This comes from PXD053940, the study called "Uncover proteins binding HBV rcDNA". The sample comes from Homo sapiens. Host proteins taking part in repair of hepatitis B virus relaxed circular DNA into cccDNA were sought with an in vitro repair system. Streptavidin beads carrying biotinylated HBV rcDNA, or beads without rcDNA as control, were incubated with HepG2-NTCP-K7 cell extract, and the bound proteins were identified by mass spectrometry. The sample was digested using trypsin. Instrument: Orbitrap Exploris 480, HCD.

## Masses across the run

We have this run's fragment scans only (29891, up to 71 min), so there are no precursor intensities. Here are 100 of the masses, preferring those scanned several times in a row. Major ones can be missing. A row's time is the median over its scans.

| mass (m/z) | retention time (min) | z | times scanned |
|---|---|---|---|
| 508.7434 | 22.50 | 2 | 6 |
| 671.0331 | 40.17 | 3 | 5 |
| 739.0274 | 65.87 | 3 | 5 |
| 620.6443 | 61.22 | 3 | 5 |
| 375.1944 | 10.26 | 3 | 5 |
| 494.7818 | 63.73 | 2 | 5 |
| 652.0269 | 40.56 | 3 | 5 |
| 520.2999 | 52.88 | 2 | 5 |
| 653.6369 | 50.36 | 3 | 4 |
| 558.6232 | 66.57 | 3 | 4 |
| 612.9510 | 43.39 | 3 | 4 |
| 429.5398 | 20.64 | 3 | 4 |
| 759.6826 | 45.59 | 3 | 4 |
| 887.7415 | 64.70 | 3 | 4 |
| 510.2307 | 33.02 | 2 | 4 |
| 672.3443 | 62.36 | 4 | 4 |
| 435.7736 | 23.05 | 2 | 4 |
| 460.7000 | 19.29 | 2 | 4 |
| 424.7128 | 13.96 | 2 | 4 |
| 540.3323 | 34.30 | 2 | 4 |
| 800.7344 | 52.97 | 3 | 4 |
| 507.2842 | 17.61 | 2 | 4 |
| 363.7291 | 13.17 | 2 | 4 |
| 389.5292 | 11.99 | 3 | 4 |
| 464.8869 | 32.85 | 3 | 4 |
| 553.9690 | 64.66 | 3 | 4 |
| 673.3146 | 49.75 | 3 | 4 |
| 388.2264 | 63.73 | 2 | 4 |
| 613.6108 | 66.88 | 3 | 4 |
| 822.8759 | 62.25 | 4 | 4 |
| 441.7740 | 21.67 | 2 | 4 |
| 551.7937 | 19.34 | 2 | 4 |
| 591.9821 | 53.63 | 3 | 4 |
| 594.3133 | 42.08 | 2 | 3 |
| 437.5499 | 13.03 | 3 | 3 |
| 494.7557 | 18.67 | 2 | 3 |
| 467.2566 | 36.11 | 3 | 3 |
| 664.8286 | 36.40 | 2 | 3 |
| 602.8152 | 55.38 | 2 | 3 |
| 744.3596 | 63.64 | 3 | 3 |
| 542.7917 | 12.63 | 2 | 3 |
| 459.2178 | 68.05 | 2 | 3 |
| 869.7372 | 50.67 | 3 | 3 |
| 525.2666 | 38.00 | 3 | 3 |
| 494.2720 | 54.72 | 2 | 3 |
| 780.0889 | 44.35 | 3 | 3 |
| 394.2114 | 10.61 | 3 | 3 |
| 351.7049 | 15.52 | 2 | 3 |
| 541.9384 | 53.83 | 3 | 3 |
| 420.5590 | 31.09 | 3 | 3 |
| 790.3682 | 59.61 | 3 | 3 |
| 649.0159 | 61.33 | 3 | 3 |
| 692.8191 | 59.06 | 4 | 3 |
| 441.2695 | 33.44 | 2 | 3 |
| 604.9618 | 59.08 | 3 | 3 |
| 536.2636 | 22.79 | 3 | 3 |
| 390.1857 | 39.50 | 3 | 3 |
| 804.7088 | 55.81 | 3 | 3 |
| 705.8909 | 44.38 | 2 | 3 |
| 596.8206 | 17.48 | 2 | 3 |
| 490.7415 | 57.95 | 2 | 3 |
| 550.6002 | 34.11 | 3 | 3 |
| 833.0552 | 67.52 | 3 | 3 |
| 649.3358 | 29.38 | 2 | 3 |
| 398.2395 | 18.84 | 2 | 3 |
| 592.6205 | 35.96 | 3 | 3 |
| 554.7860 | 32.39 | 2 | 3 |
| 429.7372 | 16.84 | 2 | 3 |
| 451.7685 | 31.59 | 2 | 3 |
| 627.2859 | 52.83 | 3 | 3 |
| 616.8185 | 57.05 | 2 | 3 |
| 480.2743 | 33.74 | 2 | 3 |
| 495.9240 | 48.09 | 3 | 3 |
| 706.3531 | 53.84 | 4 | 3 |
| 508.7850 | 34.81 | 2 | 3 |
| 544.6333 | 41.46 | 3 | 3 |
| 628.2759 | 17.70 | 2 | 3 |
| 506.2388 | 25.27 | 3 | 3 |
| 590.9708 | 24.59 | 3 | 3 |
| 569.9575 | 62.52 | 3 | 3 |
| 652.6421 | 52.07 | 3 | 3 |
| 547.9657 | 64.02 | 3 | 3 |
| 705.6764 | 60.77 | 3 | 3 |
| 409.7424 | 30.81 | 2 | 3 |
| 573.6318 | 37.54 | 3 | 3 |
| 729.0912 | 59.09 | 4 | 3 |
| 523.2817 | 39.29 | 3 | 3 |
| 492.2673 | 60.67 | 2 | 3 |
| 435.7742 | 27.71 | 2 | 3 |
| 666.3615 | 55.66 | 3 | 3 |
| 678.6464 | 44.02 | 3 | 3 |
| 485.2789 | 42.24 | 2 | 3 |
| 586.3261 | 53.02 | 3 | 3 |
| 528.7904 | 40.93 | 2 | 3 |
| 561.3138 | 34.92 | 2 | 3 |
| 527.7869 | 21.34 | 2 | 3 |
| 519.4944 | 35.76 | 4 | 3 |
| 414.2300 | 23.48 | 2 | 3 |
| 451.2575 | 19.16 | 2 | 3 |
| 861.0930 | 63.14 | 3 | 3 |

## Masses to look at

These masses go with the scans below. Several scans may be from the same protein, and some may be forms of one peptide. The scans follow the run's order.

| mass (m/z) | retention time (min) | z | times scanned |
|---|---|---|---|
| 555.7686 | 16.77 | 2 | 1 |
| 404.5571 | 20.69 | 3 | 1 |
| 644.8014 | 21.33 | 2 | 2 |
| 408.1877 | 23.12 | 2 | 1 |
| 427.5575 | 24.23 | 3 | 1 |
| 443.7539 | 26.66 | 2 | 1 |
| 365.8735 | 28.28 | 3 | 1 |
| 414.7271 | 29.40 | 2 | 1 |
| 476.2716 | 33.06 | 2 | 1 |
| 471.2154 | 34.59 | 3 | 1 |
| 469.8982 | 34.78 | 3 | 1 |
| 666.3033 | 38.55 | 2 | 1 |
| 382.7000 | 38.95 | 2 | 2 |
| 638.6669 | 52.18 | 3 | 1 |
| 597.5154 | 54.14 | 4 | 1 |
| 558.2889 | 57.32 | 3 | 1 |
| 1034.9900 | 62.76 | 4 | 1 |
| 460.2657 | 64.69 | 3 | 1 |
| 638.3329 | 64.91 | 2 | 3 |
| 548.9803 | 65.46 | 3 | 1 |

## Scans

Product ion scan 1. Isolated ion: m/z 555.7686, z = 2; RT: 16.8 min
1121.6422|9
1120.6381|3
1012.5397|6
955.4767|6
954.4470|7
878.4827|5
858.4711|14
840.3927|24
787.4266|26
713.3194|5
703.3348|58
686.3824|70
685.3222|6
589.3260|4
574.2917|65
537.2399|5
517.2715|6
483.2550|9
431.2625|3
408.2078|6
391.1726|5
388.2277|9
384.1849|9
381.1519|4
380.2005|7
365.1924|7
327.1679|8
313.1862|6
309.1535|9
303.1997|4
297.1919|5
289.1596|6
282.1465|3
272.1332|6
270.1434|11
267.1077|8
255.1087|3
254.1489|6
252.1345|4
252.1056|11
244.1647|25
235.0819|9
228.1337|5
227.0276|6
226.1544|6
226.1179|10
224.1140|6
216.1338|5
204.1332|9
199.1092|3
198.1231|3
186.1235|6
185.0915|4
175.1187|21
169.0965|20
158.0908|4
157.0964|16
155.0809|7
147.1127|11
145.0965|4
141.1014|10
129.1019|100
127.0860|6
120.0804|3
Likeliest peptide: [+43.0058]-INHEGEVNR
P(correct): 90%
Protein: Histone-binding protein RBBP4 (RBBP4, Q09028) (or a close relative)
Annotated peaks:
ion	m/z
y1+	175.1187
y2+	289.1596
y3+	388.2277
y4+	517.2715
y5+	574.2917
y6+	703.3348
y7+	840.3927
b1+	157.0964
b4+	537.2399
y1-NH3+	158.0908
y2-NH3+	272.1332
y6-H2O+	685.3222
b3-NH3+	391.1726
a1+	129.1019
a3+	380.2005
internal HE	267.1077
internal NHE	381.1519

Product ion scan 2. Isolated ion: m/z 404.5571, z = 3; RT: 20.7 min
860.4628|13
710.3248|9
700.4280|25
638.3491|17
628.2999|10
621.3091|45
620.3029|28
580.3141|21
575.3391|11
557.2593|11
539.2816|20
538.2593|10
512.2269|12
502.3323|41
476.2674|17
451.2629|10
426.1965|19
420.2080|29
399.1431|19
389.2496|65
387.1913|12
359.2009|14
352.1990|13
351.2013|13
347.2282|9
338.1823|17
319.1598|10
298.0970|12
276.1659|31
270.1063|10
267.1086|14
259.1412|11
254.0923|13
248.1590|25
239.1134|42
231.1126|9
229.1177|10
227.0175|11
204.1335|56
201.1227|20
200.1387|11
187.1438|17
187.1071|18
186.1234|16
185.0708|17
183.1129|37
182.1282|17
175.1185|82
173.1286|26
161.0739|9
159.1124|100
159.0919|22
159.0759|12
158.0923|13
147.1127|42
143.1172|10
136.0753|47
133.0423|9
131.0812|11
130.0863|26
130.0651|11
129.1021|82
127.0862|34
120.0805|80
Likeliest peptide: ITHC[+57.0215]PTLLTR
P(correct): 99%
Protein: Structural maintenance of chromosomes flexible hinge domain-containing protein 1 (SMCHD1, A6NHR9)
Annotated peaks:
ion	m/z
y1+	175.1185
y2+	276.1659
y3+	389.2496
y4+	502.3323
y6+	700.4280
y7+	860.4628
b3+	352.1990
b4+	512.2269
b6+	710.3248
y1-NH3+	158.0923
y2-NH3+	259.1412
y3-H2O++	186.1234
a2+	187.1438
internal THC[+57.0215]	399.1431
C(cam) immonium	133.0423

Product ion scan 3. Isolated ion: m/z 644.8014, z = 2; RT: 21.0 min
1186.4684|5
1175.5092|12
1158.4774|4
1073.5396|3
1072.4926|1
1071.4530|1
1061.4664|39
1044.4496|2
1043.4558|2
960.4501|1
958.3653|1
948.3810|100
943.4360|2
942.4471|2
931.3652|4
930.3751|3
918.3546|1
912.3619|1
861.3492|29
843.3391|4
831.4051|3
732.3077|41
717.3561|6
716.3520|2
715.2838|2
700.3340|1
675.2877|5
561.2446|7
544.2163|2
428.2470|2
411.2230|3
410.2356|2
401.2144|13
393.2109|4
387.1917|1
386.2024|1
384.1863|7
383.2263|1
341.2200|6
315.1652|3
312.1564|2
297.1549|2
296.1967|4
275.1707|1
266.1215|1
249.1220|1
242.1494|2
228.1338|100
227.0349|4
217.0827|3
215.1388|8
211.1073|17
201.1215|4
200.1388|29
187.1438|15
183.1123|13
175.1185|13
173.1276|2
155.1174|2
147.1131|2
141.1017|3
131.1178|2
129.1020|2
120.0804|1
Likeliest peptide: INISEGNC[+57.0215]PER
P(correct): 99%
Protein: Poly(rC)-binding protein 1 (PCBP1, Q15365) (or a close relative)
Annotated peaks:
ion	m/z
y1+	175.1185
y3+	401.2144
y4+	561.2446
y5+	675.2877
y6+	732.3077
y7+	861.3492
y8+	948.3810
y9+	1061.4664
y10+	1175.5092
b2+	228.1338
b3+	341.2200
b4+	428.2470
y3-NH3+	384.1863
y4-NH3+	544.2163
y6-NH3+	715.2838
y7-H2O+	843.3391
y8-H2O+	930.3751
y9-H2O+	1043.4558
y10-NH3+	1158.4774
b2-NH3+	211.1073
b4-H2O+	410.2356
b4-NH3+	411.2230
a2+	200.1388
internal IS-CO	173.1276
internal IS-H2O	183.1123
internal IS	201.1215
internal SE	217.0827
internal NIS-H2O	297.1549
internal NIS	315.1652

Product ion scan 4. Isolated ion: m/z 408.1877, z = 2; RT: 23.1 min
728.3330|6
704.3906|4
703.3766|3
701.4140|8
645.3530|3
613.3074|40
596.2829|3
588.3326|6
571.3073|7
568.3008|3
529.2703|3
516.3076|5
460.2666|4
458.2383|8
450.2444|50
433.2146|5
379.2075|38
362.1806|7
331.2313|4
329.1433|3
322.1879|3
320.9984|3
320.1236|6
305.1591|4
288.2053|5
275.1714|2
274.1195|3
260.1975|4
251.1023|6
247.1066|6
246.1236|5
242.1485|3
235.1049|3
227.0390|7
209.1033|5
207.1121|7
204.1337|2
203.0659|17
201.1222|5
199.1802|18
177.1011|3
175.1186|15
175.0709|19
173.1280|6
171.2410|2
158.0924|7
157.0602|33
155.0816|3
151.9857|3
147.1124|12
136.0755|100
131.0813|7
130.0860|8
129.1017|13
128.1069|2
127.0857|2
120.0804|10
Likeliest peptide: SDYAGFR
P(correct): 99%
Protein: Structural maintenance of chromosomes flexible hinge domain-containing protein 1 (SMCHD1, A6NHR9)
Annotated peaks:
ion	m/z
y1+	175.1186
y2+	322.1879
y3+	379.2075
y4+	450.2444
y5+	613.3074
y6+	728.3330
b2+	203.0659
y1-NH3+	158.0924
y2-NH3+	305.1591
y3-NH3+	362.1806
y4-NH3+	433.2146
y5-NH3+	596.2829
a2+	175.0709
internal YA-CO	207.1121
internal YA	235.1049
F immonium	120.0804
Y immonium	136.0755

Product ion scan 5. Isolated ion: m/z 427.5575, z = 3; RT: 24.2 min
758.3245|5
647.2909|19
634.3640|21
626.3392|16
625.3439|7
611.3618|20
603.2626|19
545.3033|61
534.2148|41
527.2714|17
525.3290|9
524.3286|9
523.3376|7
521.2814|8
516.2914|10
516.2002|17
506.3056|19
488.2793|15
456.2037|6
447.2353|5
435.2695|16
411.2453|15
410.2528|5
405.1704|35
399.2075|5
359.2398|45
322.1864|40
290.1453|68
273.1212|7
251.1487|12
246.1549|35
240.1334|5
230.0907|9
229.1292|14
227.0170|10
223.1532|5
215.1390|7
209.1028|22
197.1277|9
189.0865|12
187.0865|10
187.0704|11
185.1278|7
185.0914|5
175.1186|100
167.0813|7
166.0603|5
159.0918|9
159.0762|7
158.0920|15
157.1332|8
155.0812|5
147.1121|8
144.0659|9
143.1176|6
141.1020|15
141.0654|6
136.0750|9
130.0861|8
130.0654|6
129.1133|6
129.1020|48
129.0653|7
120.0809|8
Likeliest peptide: IAHLAQIEDDR
P(correct): 99%
Protein: Structural maintenance of chromosomes flexible hinge domain-containing protein 1 (SMCHD1, A6NHR9)
Annotated peaks:
ion	m/z
y1+	175.1186
y2+	290.1453
y3+	405.1704
y4+	534.2148
y5+	647.2909
b2+	185.1278
b3+	322.1864
b4+	435.2695
b5+	506.3056
b6+	634.3640
y1-NH3+	158.0920
y2-NH3+	273.1212
y4-H2O+	516.2002
y6-NH3+	758.3245
a2+	157.1332
internal AH	209.1028
internal HL-CO	223.1532
internal HL	251.1487
R immonium	129.1133
Apparently also in the isolation window: DTKEEMGELAR, charge 3, m/z 426.87; its peaks: y2+ 246.1549, y3+ 359.2398, y4+ 488.2793, y5+ 545.3033, b5+ 603.2626

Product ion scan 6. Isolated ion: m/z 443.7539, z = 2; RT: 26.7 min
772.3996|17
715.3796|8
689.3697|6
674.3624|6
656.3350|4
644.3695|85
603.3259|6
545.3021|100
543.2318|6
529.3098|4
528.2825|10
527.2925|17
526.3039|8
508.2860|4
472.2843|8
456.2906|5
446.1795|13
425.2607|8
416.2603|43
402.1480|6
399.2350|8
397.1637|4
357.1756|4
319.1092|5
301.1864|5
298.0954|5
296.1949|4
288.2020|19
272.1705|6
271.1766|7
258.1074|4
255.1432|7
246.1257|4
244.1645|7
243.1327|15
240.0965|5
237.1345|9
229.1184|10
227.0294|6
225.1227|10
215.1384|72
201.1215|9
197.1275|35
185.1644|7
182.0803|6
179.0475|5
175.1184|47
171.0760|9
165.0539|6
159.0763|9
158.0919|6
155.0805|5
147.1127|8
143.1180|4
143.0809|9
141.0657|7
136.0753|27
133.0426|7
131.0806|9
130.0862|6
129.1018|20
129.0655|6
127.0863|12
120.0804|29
Likeliest peptide: ELVEQLR
P(correct): 99%
Protein: Leucine-rich repeat and calponin homology domain-containing protein 1 (LRCH1, Q9Y2L9)
Annotated peaks:
ion	m/z
y1+	175.1184
y2+	288.2020
y3+	416.2603
y4+	545.3021
y5+	644.3695
b2+	243.1327
y1-NH3+	158.0919
y2-NH3+	271.1766
y3-NH3+	399.2350
y4-H2O+	527.2925
b2-H2O+	225.1227
a2+	215.1384
internal VE-CO	201.1215
internal VE	229.1184
internal EQ-H2O	240.0965
internal EQ	258.1074
internal VEQ	357.1756

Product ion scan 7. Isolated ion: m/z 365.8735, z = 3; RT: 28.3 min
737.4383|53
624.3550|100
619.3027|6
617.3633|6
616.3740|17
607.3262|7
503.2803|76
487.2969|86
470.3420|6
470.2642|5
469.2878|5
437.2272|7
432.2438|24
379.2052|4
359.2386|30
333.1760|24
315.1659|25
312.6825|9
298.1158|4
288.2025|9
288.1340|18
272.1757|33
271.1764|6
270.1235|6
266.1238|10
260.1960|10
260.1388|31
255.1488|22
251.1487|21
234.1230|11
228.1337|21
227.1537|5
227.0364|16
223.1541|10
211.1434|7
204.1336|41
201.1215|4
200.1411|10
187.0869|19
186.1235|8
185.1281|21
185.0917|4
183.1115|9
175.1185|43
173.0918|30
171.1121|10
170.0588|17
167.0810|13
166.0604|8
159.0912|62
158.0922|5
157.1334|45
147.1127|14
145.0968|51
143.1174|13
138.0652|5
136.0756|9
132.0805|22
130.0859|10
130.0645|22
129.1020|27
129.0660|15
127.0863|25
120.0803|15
Likeliest peptide: ATWLHQALR
P(correct): 99%
Protein: C-terminal-binding protein 1 (CTBP1, Q13363)
Annotated peaks:
ion	m/z
y1+	175.1185
y2+	288.2025
y3+	359.2386
y4+	487.2969
y5+	624.3550
y5++	312.6825
y6+	737.4383
b2+	173.0918
y1-NH3+	158.0922
y2-NH3+	271.1764
y4-H2O+	469.2878
y5-NH3+	607.3262
a2+	145.0968
internal LHQ	379.2052
internal WLH	437.2272
W immonium	159.0912

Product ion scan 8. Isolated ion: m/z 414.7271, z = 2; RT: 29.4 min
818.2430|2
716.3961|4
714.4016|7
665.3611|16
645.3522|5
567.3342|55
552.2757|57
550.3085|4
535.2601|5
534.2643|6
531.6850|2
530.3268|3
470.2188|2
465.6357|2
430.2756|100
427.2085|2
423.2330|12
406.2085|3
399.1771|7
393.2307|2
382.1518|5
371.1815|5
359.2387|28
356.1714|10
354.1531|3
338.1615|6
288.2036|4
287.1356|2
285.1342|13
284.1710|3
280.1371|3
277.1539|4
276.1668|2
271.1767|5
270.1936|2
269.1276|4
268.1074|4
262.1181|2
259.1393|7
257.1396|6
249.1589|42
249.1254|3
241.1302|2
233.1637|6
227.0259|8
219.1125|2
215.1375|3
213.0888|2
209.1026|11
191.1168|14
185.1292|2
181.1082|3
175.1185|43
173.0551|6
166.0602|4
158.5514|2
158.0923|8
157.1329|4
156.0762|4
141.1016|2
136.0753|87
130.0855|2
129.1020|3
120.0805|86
Likeliest peptide: [+43.0058]-AFHAALR
P(correct): 85%
Protein: Actin-related protein 2/3 complex subunit 5-like protein (ARPC5L, Q9BPX5)
Annotated peaks:
ion	m/z
y1+	175.1185
y2+	288.2036
y3+	359.2387
y4+	430.2756
y5+	567.3342
y5++	284.1710
y6+	714.4016
b2+	262.1181
b3+	399.1771
y1-NH3+	158.0923
y2-H2O+	270.1936
y2-NH3+	271.1767
y5-NH3+	550.3085
a3+	371.1815
precursor-NH3++	406.2085
internal AL-CO	157.1329
internal HA-CO	181.1082
internal AL	185.1292
internal HA	209.1026
internal FH-CO	257.1396
internal HAA	280.1371
internal FH	285.1342
internal FHA	356.1714
internal FHAA	427.2085
F immonium	120.0805

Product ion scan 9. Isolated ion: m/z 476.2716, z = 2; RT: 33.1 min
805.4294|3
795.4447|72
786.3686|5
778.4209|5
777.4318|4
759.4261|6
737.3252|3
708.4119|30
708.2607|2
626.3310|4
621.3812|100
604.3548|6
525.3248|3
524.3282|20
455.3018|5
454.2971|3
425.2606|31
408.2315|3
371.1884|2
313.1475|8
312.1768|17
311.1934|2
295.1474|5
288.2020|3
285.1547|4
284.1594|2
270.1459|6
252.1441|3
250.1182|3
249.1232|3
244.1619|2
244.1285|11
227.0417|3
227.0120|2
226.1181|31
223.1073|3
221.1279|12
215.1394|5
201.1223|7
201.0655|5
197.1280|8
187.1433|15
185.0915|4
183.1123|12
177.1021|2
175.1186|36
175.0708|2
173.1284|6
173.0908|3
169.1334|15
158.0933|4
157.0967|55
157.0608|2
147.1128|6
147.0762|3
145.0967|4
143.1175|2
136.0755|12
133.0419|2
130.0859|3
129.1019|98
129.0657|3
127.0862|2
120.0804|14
Likeliest peptide: [+43.0058]-LSSPVLHR
P(correct): 90%
Protein: Drebrin (DBN1, Q16643)
Annotated peaks:
ion	m/z
y1+	175.1186
y2+	312.1768
y3+	425.2606
y4+	524.3282
y5+	621.3812
y5++	311.1934
y6+	708.4119
y7+	795.4447
b1+	157.0967
b2+	244.1285
y1-NH3+	158.0933
y2-NH3+	295.1474
y3-NH3+	408.2315
y5-NH3+	604.3548
y7-NH3+	778.4209
b2-H2O+	226.1181
b3-H2O+	313.1475
a1+	129.1019
internal SS-CO	147.0762
internal SS-H2O	157.0608
internal PV-CO	169.1334
internal SS	175.0708
internal SP	185.0915
internal PV	197.1280
internal SPV	284.1594
internal SSPV	371.1884

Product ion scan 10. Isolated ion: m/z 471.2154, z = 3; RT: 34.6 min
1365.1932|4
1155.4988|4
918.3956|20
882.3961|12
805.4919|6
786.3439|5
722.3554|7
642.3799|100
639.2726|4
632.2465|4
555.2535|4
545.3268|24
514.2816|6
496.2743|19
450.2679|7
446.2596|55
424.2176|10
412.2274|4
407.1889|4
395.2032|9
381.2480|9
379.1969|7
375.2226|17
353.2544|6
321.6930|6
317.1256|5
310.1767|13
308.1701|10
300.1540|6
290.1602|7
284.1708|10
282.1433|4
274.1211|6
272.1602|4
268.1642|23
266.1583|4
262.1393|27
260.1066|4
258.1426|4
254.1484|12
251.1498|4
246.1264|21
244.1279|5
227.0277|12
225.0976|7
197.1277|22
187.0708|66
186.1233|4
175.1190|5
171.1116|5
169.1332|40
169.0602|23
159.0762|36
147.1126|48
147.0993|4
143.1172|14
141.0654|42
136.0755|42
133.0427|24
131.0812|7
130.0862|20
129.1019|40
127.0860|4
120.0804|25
Likeliest peptide: ADGLHSEFMNYK
P(correct): 98%
Protein: Leucine-rich repeat and calponin homology domain-containing protein 1 (LRCH1, Q9Y2L9)
Annotated peaks:
ion	m/z
y1+	147.1126
y2+	310.1767
y3+	424.2176
y4+	555.2535
y7+	918.3956
b2+	187.0708
y1-H2O+	129.1019
y1-NH3+	130.0862
y3-NH3+	407.1889
b2-H2O+	169.0602
a2+	159.0762
internal GLH	308.1701
internal GLHS	395.2032
F immonium	120.0804
Y immonium	136.0755
Apparently also in the isolation window: EGLPVALDK, charge 2, m/z 471.27; its peaks: y2+ 262.1393, b3+ 300.1540, y3+ 375.2226, y4+ 446.2596, b5+ 496.2743, y5+ 545.3268, y6+ 642.3799

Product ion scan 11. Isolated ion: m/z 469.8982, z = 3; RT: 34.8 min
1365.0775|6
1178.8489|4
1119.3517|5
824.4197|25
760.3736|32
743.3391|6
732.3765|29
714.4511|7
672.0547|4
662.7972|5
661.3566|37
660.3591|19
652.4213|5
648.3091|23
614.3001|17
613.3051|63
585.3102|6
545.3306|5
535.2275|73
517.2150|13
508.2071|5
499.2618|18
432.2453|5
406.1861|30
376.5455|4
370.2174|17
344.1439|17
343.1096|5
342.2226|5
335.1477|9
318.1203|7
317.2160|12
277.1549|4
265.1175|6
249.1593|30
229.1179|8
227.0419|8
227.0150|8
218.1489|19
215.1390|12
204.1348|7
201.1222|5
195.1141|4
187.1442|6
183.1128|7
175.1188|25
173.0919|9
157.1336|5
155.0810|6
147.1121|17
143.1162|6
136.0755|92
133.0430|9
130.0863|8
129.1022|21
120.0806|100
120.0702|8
Likeliest peptide: RNVENFLEAC[+57.0215]R
P(correct): 99%
Protein: Leucine-rich repeat and calponin homology domain-containing protein 1 (LRCH1, Q9Y2L9) (or a close relative)
Annotated peaks:
ion	m/z
y1+	175.1188
y2+	335.1477
y3+	406.1861
y4+	535.2275
y5+	648.3091
b3+	370.2174
b4+	499.2618
b5+	613.3051
b6+	760.3736
y2-NH3+	318.1203
y4-H2O+	517.2150
b6-NH3+	743.3391
a3+	342.2226
a5+	585.3102
a6+	732.3765
internal VE-CO	201.1222
internal VE	229.1179
F immonium	120.0806
C(cam) immonium	133.0430
Apparently also in the isolation window: LYDIDVAK, charge 2, m/z 468.76; its peaks: y1+ 147.1121, y2+ 218.1489, b2+ 277.1549, y3+ 317.2160, y4+ 432.2453, y5+ 545.3306, y6+ 660.3591

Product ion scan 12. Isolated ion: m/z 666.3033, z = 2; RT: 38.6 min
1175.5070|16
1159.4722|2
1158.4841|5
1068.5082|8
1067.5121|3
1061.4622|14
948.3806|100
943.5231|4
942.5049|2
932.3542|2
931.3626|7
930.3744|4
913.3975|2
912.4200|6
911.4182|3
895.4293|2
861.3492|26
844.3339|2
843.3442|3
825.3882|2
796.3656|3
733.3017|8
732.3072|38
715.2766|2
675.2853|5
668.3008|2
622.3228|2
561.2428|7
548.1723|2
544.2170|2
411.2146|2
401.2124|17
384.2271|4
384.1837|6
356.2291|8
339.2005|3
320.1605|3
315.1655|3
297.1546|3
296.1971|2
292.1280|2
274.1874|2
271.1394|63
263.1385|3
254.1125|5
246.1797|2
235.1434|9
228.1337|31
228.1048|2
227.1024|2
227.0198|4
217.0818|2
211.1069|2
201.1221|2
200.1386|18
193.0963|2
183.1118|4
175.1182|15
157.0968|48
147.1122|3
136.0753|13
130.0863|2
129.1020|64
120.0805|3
Relative to scan 3, this peptide measures about 43.00 Da heavier. The peaks in common include scan 3's y3+, y4+, y5+, y6+, y7+, y8+, y9+ and y10+. Shifted by that mass: scan 3's b2+ to 271.1394, b3+ to 384.2271.
Likeliest peptide: [+43.0058]-INISEGNC[+57.0215]PER
P(correct): 85%
Protein: Poly(rC)-binding protein 1 (PCBP1, Q15365) (or a close relative)
Annotated peaks:
ion	m/z
y1+	175.1182
y3+	401.2124
y4+	561.2428
y5+	675.2853
y6+	732.3072
y7+	861.3492
y8+	948.3806
y9+	1061.4622
y10+	1175.5070
b1+	157.0968
b2+	271.1394
b3+	384.2271
y3-NH3+	384.1837
y4-NH3+	544.2170
y6-NH3+	715.2766
y7-H2O+	843.3442
y8-H2O+	930.3744
y8-NH3+	931.3626
y10-NH3+	1158.4841
b2-NH3+	254.1125
a1+	129.1020
a3+	356.2291
internal IS-H2O	183.1118
internal NI-CO	200.1386
internal IS	201.1221
internal SE	217.0818
internal PE	227.1024
internal NI	228.1337
internal NIS-H2O	297.1546
internal NIS	315.1655

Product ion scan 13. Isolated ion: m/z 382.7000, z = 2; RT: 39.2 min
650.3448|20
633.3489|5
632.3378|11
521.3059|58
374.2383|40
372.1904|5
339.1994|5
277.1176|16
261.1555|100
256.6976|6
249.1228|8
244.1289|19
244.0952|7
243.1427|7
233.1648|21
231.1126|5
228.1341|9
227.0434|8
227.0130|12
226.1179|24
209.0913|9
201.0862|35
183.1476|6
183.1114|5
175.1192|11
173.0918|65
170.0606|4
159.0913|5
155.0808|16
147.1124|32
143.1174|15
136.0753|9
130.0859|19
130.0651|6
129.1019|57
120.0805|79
Likeliest peptide: GDAFLNK
P(correct): 90%
Protein: Phospholipid-transporting ATPase ABCA1 (ABCA1, O95477)
Annotated peaks:
ion	m/z
y1+	147.1124
y2+	261.1555
y3+	374.2383
y4+	521.3059
b3+	244.0952
y1-H2O+	129.1019
y1-NH3+	130.0859
y2-H2O+	243.1427
y2-NH3+	244.1289
internal LN	228.1341
F immonium	120.0805

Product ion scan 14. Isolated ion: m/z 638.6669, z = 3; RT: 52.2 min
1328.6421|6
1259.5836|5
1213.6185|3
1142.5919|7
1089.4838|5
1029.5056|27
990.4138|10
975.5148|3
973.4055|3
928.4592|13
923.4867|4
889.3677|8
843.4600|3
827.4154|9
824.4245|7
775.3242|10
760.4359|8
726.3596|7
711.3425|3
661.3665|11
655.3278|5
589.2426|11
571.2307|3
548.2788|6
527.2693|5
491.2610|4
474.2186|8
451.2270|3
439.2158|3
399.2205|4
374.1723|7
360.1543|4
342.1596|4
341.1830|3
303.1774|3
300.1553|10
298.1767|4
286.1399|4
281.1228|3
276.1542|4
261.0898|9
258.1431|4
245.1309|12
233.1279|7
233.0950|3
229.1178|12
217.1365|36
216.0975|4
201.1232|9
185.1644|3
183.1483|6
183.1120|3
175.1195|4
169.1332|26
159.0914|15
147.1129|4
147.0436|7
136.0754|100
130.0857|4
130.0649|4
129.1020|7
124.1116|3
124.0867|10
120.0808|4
Likeliest peptide: IMEVIDAITTTAQSHQR
P(correct): 75%
Alternatives: IMEIVDAITTTAQSHQR - 10%
Protein: ATP-dependent 6-phosphofructokinase, liver type (PFKL, P17858), if the peptide is right
Annotated peaks, taking the likeliest candidate:
ion	m/z
y1+	175.1195
y2+	303.1774
y4+	527.2693
y5+	655.3278
y6+	726.3596
y7+	827.4154
y8+	928.4592
y9+	1029.5056
y10+	1142.5919
y11+	1213.6185
y12+	1328.6421
b2+	245.1309
b3+	374.1723
a2+	217.1365
internal IDA	300.1553
internal VIDA	399.2205

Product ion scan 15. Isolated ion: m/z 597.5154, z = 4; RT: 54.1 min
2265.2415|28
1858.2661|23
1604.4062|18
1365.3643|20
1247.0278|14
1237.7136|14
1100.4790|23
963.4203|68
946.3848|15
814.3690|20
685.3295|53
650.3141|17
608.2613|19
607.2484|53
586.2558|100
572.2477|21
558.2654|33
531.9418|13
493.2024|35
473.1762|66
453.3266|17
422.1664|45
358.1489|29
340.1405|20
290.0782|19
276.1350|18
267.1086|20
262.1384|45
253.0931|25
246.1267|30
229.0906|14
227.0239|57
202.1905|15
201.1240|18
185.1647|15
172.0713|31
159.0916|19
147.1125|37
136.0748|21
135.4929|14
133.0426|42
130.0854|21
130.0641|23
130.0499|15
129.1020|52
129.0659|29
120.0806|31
Likeliest peptide: GYHDIVEC[+57.0215]LAEHGADLNAC[+57.0215]DK
P(correct): 99%
Protein: Death-associated protein kinase 1 (DAPK1, P53355)
Annotated peaks:
ion	m/z
y1+	147.1125
y2+	262.1384
y3+	422.1664
y4+	493.2024
y5+	607.2484
y9+	963.4203
y10+	1100.4790
b3+	358.1489
b4+	473.1762
b5+	586.2558
b6+	685.3295
b7+	814.3690
y1-H2O+	129.1020
y1-NH3+	130.0854
y9-NH3+	946.3848
b3-H2O+	340.1405
a5+	558.2654
internal GA	129.0659
internal HD	253.0931
internal EH	267.1086
internal EC[+57.0215]	290.0782
C(cam) immonium	133.0426
Y immonium	136.0748

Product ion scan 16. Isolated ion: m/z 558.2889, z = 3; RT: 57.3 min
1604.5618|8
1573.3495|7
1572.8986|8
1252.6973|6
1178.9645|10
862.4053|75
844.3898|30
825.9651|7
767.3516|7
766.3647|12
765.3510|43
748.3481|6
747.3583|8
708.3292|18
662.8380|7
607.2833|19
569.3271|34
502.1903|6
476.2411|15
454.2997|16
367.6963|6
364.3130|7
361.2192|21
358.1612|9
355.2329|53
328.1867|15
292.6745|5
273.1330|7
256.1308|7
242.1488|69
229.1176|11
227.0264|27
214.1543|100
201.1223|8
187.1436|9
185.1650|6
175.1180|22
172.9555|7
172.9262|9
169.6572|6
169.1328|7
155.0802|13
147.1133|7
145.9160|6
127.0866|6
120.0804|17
Likeliest peptide: [+57.0215]-AILVDLEPGTMDSVR
P(correct): 75%
Protein: Tubulin beta chain (TUBB, P07437) (or a close relative), if the peptide is right
Annotated peaks:
ion	m/z
y1+	175.1180
y3+	361.2192
y4+	476.2411
y5+	607.2833
y6+	708.3292
y7+	765.3510
y8+	862.4053
b2+	242.1488
b3+	355.2329
b4+	454.2997
b5+	569.3271
y8-H2O+	844.3898
a2+	214.1543
internal PG-CO	127.0866
internal PG	155.0802
internal DL-CO	201.1223
internal DL	229.1176
internal LVD	328.1867
internal DLE	358.1612
internal PGTMD	502.1903

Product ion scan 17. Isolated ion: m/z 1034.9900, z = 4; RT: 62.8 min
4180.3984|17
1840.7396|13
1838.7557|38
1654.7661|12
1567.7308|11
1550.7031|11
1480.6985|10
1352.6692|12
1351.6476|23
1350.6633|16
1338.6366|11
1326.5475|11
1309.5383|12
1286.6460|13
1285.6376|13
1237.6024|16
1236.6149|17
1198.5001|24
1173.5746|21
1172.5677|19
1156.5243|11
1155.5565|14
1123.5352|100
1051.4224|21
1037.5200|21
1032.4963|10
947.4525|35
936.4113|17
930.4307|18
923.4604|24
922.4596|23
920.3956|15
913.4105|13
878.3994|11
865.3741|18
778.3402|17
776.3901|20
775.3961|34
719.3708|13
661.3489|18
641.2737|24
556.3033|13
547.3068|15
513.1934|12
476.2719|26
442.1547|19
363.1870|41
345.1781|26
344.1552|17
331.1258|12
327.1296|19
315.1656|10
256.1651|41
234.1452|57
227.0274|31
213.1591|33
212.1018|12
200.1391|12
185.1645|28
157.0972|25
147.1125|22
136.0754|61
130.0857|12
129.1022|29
Likeliest peptide: [+43.0058]-LVLGTHTSDEQNHLVIASVQLPNDDAQFDASHYDSEK
P(correct): 40%
Protein: Histone-binding protein RBBP4 (RBBP4, Q09028), if the peptide is right
Annotated peaks:
ion	m/z
y1+	147.1125
y3+	363.1870
y5+	641.2737
y6+	778.3402
y7+	865.3741
y8+	936.4113
y9+	1051.4224
y10+	1198.5001
y11+	1326.5475
y16+	1838.7557
b1+	157.0972
b2+	256.1651
b12+	1338.6366
y1-NH3+	130.0857
y3-H2O+	345.1781
y11-NH3+	1309.5383
a1+	129.1022
internal SVQ	315.1656
internal PND	327.1296
internal PNDD	442.1547
internal PNDDA	513.1934
Y immonium	136.0754

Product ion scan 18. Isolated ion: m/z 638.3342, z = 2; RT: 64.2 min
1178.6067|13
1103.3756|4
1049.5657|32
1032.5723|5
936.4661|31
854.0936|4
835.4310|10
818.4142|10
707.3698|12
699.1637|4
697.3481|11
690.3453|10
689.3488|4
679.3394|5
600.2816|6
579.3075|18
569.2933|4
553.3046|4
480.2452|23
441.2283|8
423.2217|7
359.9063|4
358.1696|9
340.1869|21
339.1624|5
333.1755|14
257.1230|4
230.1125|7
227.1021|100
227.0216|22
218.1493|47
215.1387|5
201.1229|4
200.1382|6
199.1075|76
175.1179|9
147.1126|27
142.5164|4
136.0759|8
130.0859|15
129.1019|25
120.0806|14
Likeliest peptide: PELTQQVFDAK
P(correct): 99%
Protein: Tubulin beta chain (TUBB, P07437)
Annotated peaks:
ion	m/z
y1+	147.1126
y2+	218.1493
y3+	333.1755
y4+	480.2452
y5+	579.3075
y6+	707.3698
y7+	835.4310
y8+	936.4661
y9+	1049.5657
y10+	1178.6067
b2+	227.1021
b3+	340.1869
b4+	441.2283
b5+	569.2933
b6+	697.3481
y1-H2O+	129.1019
y1-NH3+	130.0859
y2-H2O+	200.1382
y2-NH3+	201.1229
y6-H2O+	689.3488
y6-NH3+	690.3453
y7-NH3+	818.4142
b4-H2O+	423.2217
b6-H2O+	679.3394
a2+	199.1075
internal LT	215.1387
internal TQ	230.1125
internal QQ	257.1230
internal TQQ	358.1696
F immonium	120.0806

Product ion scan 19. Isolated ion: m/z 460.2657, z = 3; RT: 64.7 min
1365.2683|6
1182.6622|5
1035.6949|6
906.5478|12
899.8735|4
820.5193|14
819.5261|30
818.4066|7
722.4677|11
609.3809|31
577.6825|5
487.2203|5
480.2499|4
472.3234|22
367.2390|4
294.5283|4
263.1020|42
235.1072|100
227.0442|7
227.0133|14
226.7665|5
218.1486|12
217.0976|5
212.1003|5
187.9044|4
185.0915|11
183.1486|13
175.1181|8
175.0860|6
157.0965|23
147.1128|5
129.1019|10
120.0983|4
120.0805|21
Likeliest peptide: DFLPSPLHALLR
P(correct): 99%
Protein: Death-associated protein kinase 1 (DAPK1, P53355)
Annotated peaks:
ion	m/z
y1+	175.1181
y4+	472.3234
y5+	609.3809
y6+	722.4677
y7+	819.5261
y8+	906.5478
b2+	263.1020
a2+	235.1072
internal PS-CO	157.0965
internal PS	185.0915
F immonium	120.0805

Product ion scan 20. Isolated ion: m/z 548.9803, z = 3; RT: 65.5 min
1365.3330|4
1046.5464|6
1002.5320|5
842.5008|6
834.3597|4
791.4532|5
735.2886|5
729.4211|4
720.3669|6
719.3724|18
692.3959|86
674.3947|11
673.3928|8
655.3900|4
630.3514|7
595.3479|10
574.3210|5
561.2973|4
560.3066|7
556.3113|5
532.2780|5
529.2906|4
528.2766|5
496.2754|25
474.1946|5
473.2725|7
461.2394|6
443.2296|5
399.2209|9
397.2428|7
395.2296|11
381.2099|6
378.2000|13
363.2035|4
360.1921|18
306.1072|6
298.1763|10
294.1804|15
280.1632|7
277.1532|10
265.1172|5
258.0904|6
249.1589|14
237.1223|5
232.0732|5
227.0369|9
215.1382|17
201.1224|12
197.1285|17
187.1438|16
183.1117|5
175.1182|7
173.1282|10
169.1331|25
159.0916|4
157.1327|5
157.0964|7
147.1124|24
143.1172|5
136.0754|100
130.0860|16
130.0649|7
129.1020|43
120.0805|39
Likeliest peptide: LYTLVTYVPVTTFK
P(correct): 99%
Protein: Large ribosomal subunit protein eL31 (RPL31, P62899)
Annotated peaks:
ion	m/z
y1+	147.1124
y2+	294.1804
y3+	395.2296
y4+	496.2754
y5+	595.3479
y5++	298.1763
y6+	692.3959
y7+	791.4532
b2+	277.1532
b3+	378.2000
y1-H2O+	129.1020
y1-NH3+	130.0860
y6-H2O+	674.3947
b3-H2O+	360.1921
b4-H2O+	473.2725
b6-H2O+	673.3928
a2+	249.1589
internal VP-CO	169.1331
internal VT-CO	173.1282
internal VT-H2O	183.1117
internal TL-CO	187.1438
internal VP	197.1285
internal VT	201.1224
internal TL	215.1382
internal YT-CO	237.1223
internal YT	265.1172
internal VPVT	397.2428
internal PVTT	399.2209
internal TYVP	461.2394
F immonium	120.0805
Y immonium	136.0754

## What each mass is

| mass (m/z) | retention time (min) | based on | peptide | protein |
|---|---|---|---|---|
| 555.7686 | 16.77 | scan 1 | [+43.0058]-INHEGEVNR | RBBP4 (or a close relative) |
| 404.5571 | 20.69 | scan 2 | ITHC[+57.0215]PTLLTR | SMCHD1 |
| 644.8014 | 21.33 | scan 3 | INISEGNC[+57.0215]PER | PCBP1 (or a close relative) |
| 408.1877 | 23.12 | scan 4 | SDYAGFR | SMCHD1 |
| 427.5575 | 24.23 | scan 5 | IAHLAQIEDDR | SMCHD1 |
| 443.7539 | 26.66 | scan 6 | ELVEQLR | LRCH1 |
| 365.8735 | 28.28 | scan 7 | ATWLHQALR | CTBP1 |
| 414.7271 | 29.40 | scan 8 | [+43.0058]-AFHAALR | ARPC5L |
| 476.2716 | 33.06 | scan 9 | [+43.0058]-LSSPVLHR | DBN1 |
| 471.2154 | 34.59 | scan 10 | ADGLHSEFMNYK | LRCH1 |
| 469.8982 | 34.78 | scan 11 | RNVENFLEAC[+57.0215]R | LRCH1 (or a close relative) |
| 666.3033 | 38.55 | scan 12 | [+43.0058]-INISEGNC[+57.0215]PER | PCBP1 (or a close relative) |
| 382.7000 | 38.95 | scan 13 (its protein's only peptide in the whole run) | GDAFLNK | ABCA1 (rests on one peptide) |
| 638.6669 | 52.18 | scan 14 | IMEVIDAITTTAQSHQR (uncertain) | PFKL, if the peptide is right |
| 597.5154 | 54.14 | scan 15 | GYHDIVEC[+57.0215]LAEHGADLNAC[+57.0215]DK | DAPK1 |
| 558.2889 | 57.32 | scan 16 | [+57.0215]-AILVDLEPGTMDSVR (uncertain) | TUBB (or a close relative), if the peptide is right |
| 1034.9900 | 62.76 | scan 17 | [+43.0058]-LVLGTHTSDEQNHLVIASVQLPNDDAQFDASHYDSEK (only a guess) | RBBP4, if the peptide is right |
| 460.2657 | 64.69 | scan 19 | DFLPSPLHALLR | DAPK1 |
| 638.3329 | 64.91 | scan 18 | PELTQQVFDAK | TUBB |
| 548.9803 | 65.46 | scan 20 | LYTLVTYVPVTTFK | RPL31 |

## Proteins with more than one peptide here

- Scans 2, 4 and 5: 3 peptides of Structural maintenance of chromosomes flexible hinge domain-containing protein 1 (SMCHD1, A6NHR9). These scans cover residues 51-57, 1726-1736 and 1853-1862 of its 2005 residues.
- Scans 6, 10 and 11: 3 peptides of Leucine-rich repeat and calponin homology domain-containing protein 1 (LRCH1, Q9Y2L9). These scans cover residues 404-415, 581-587 and 644-654 of its 728 residues. 1 of the peptides could also come from a close relative.
- Scans 15 and 19: 2 peptides of Death-associated protein kinase 1 (DAPK1, P53355). These scans cover residues 522-542 and 1352-1363 of its 1430 residues.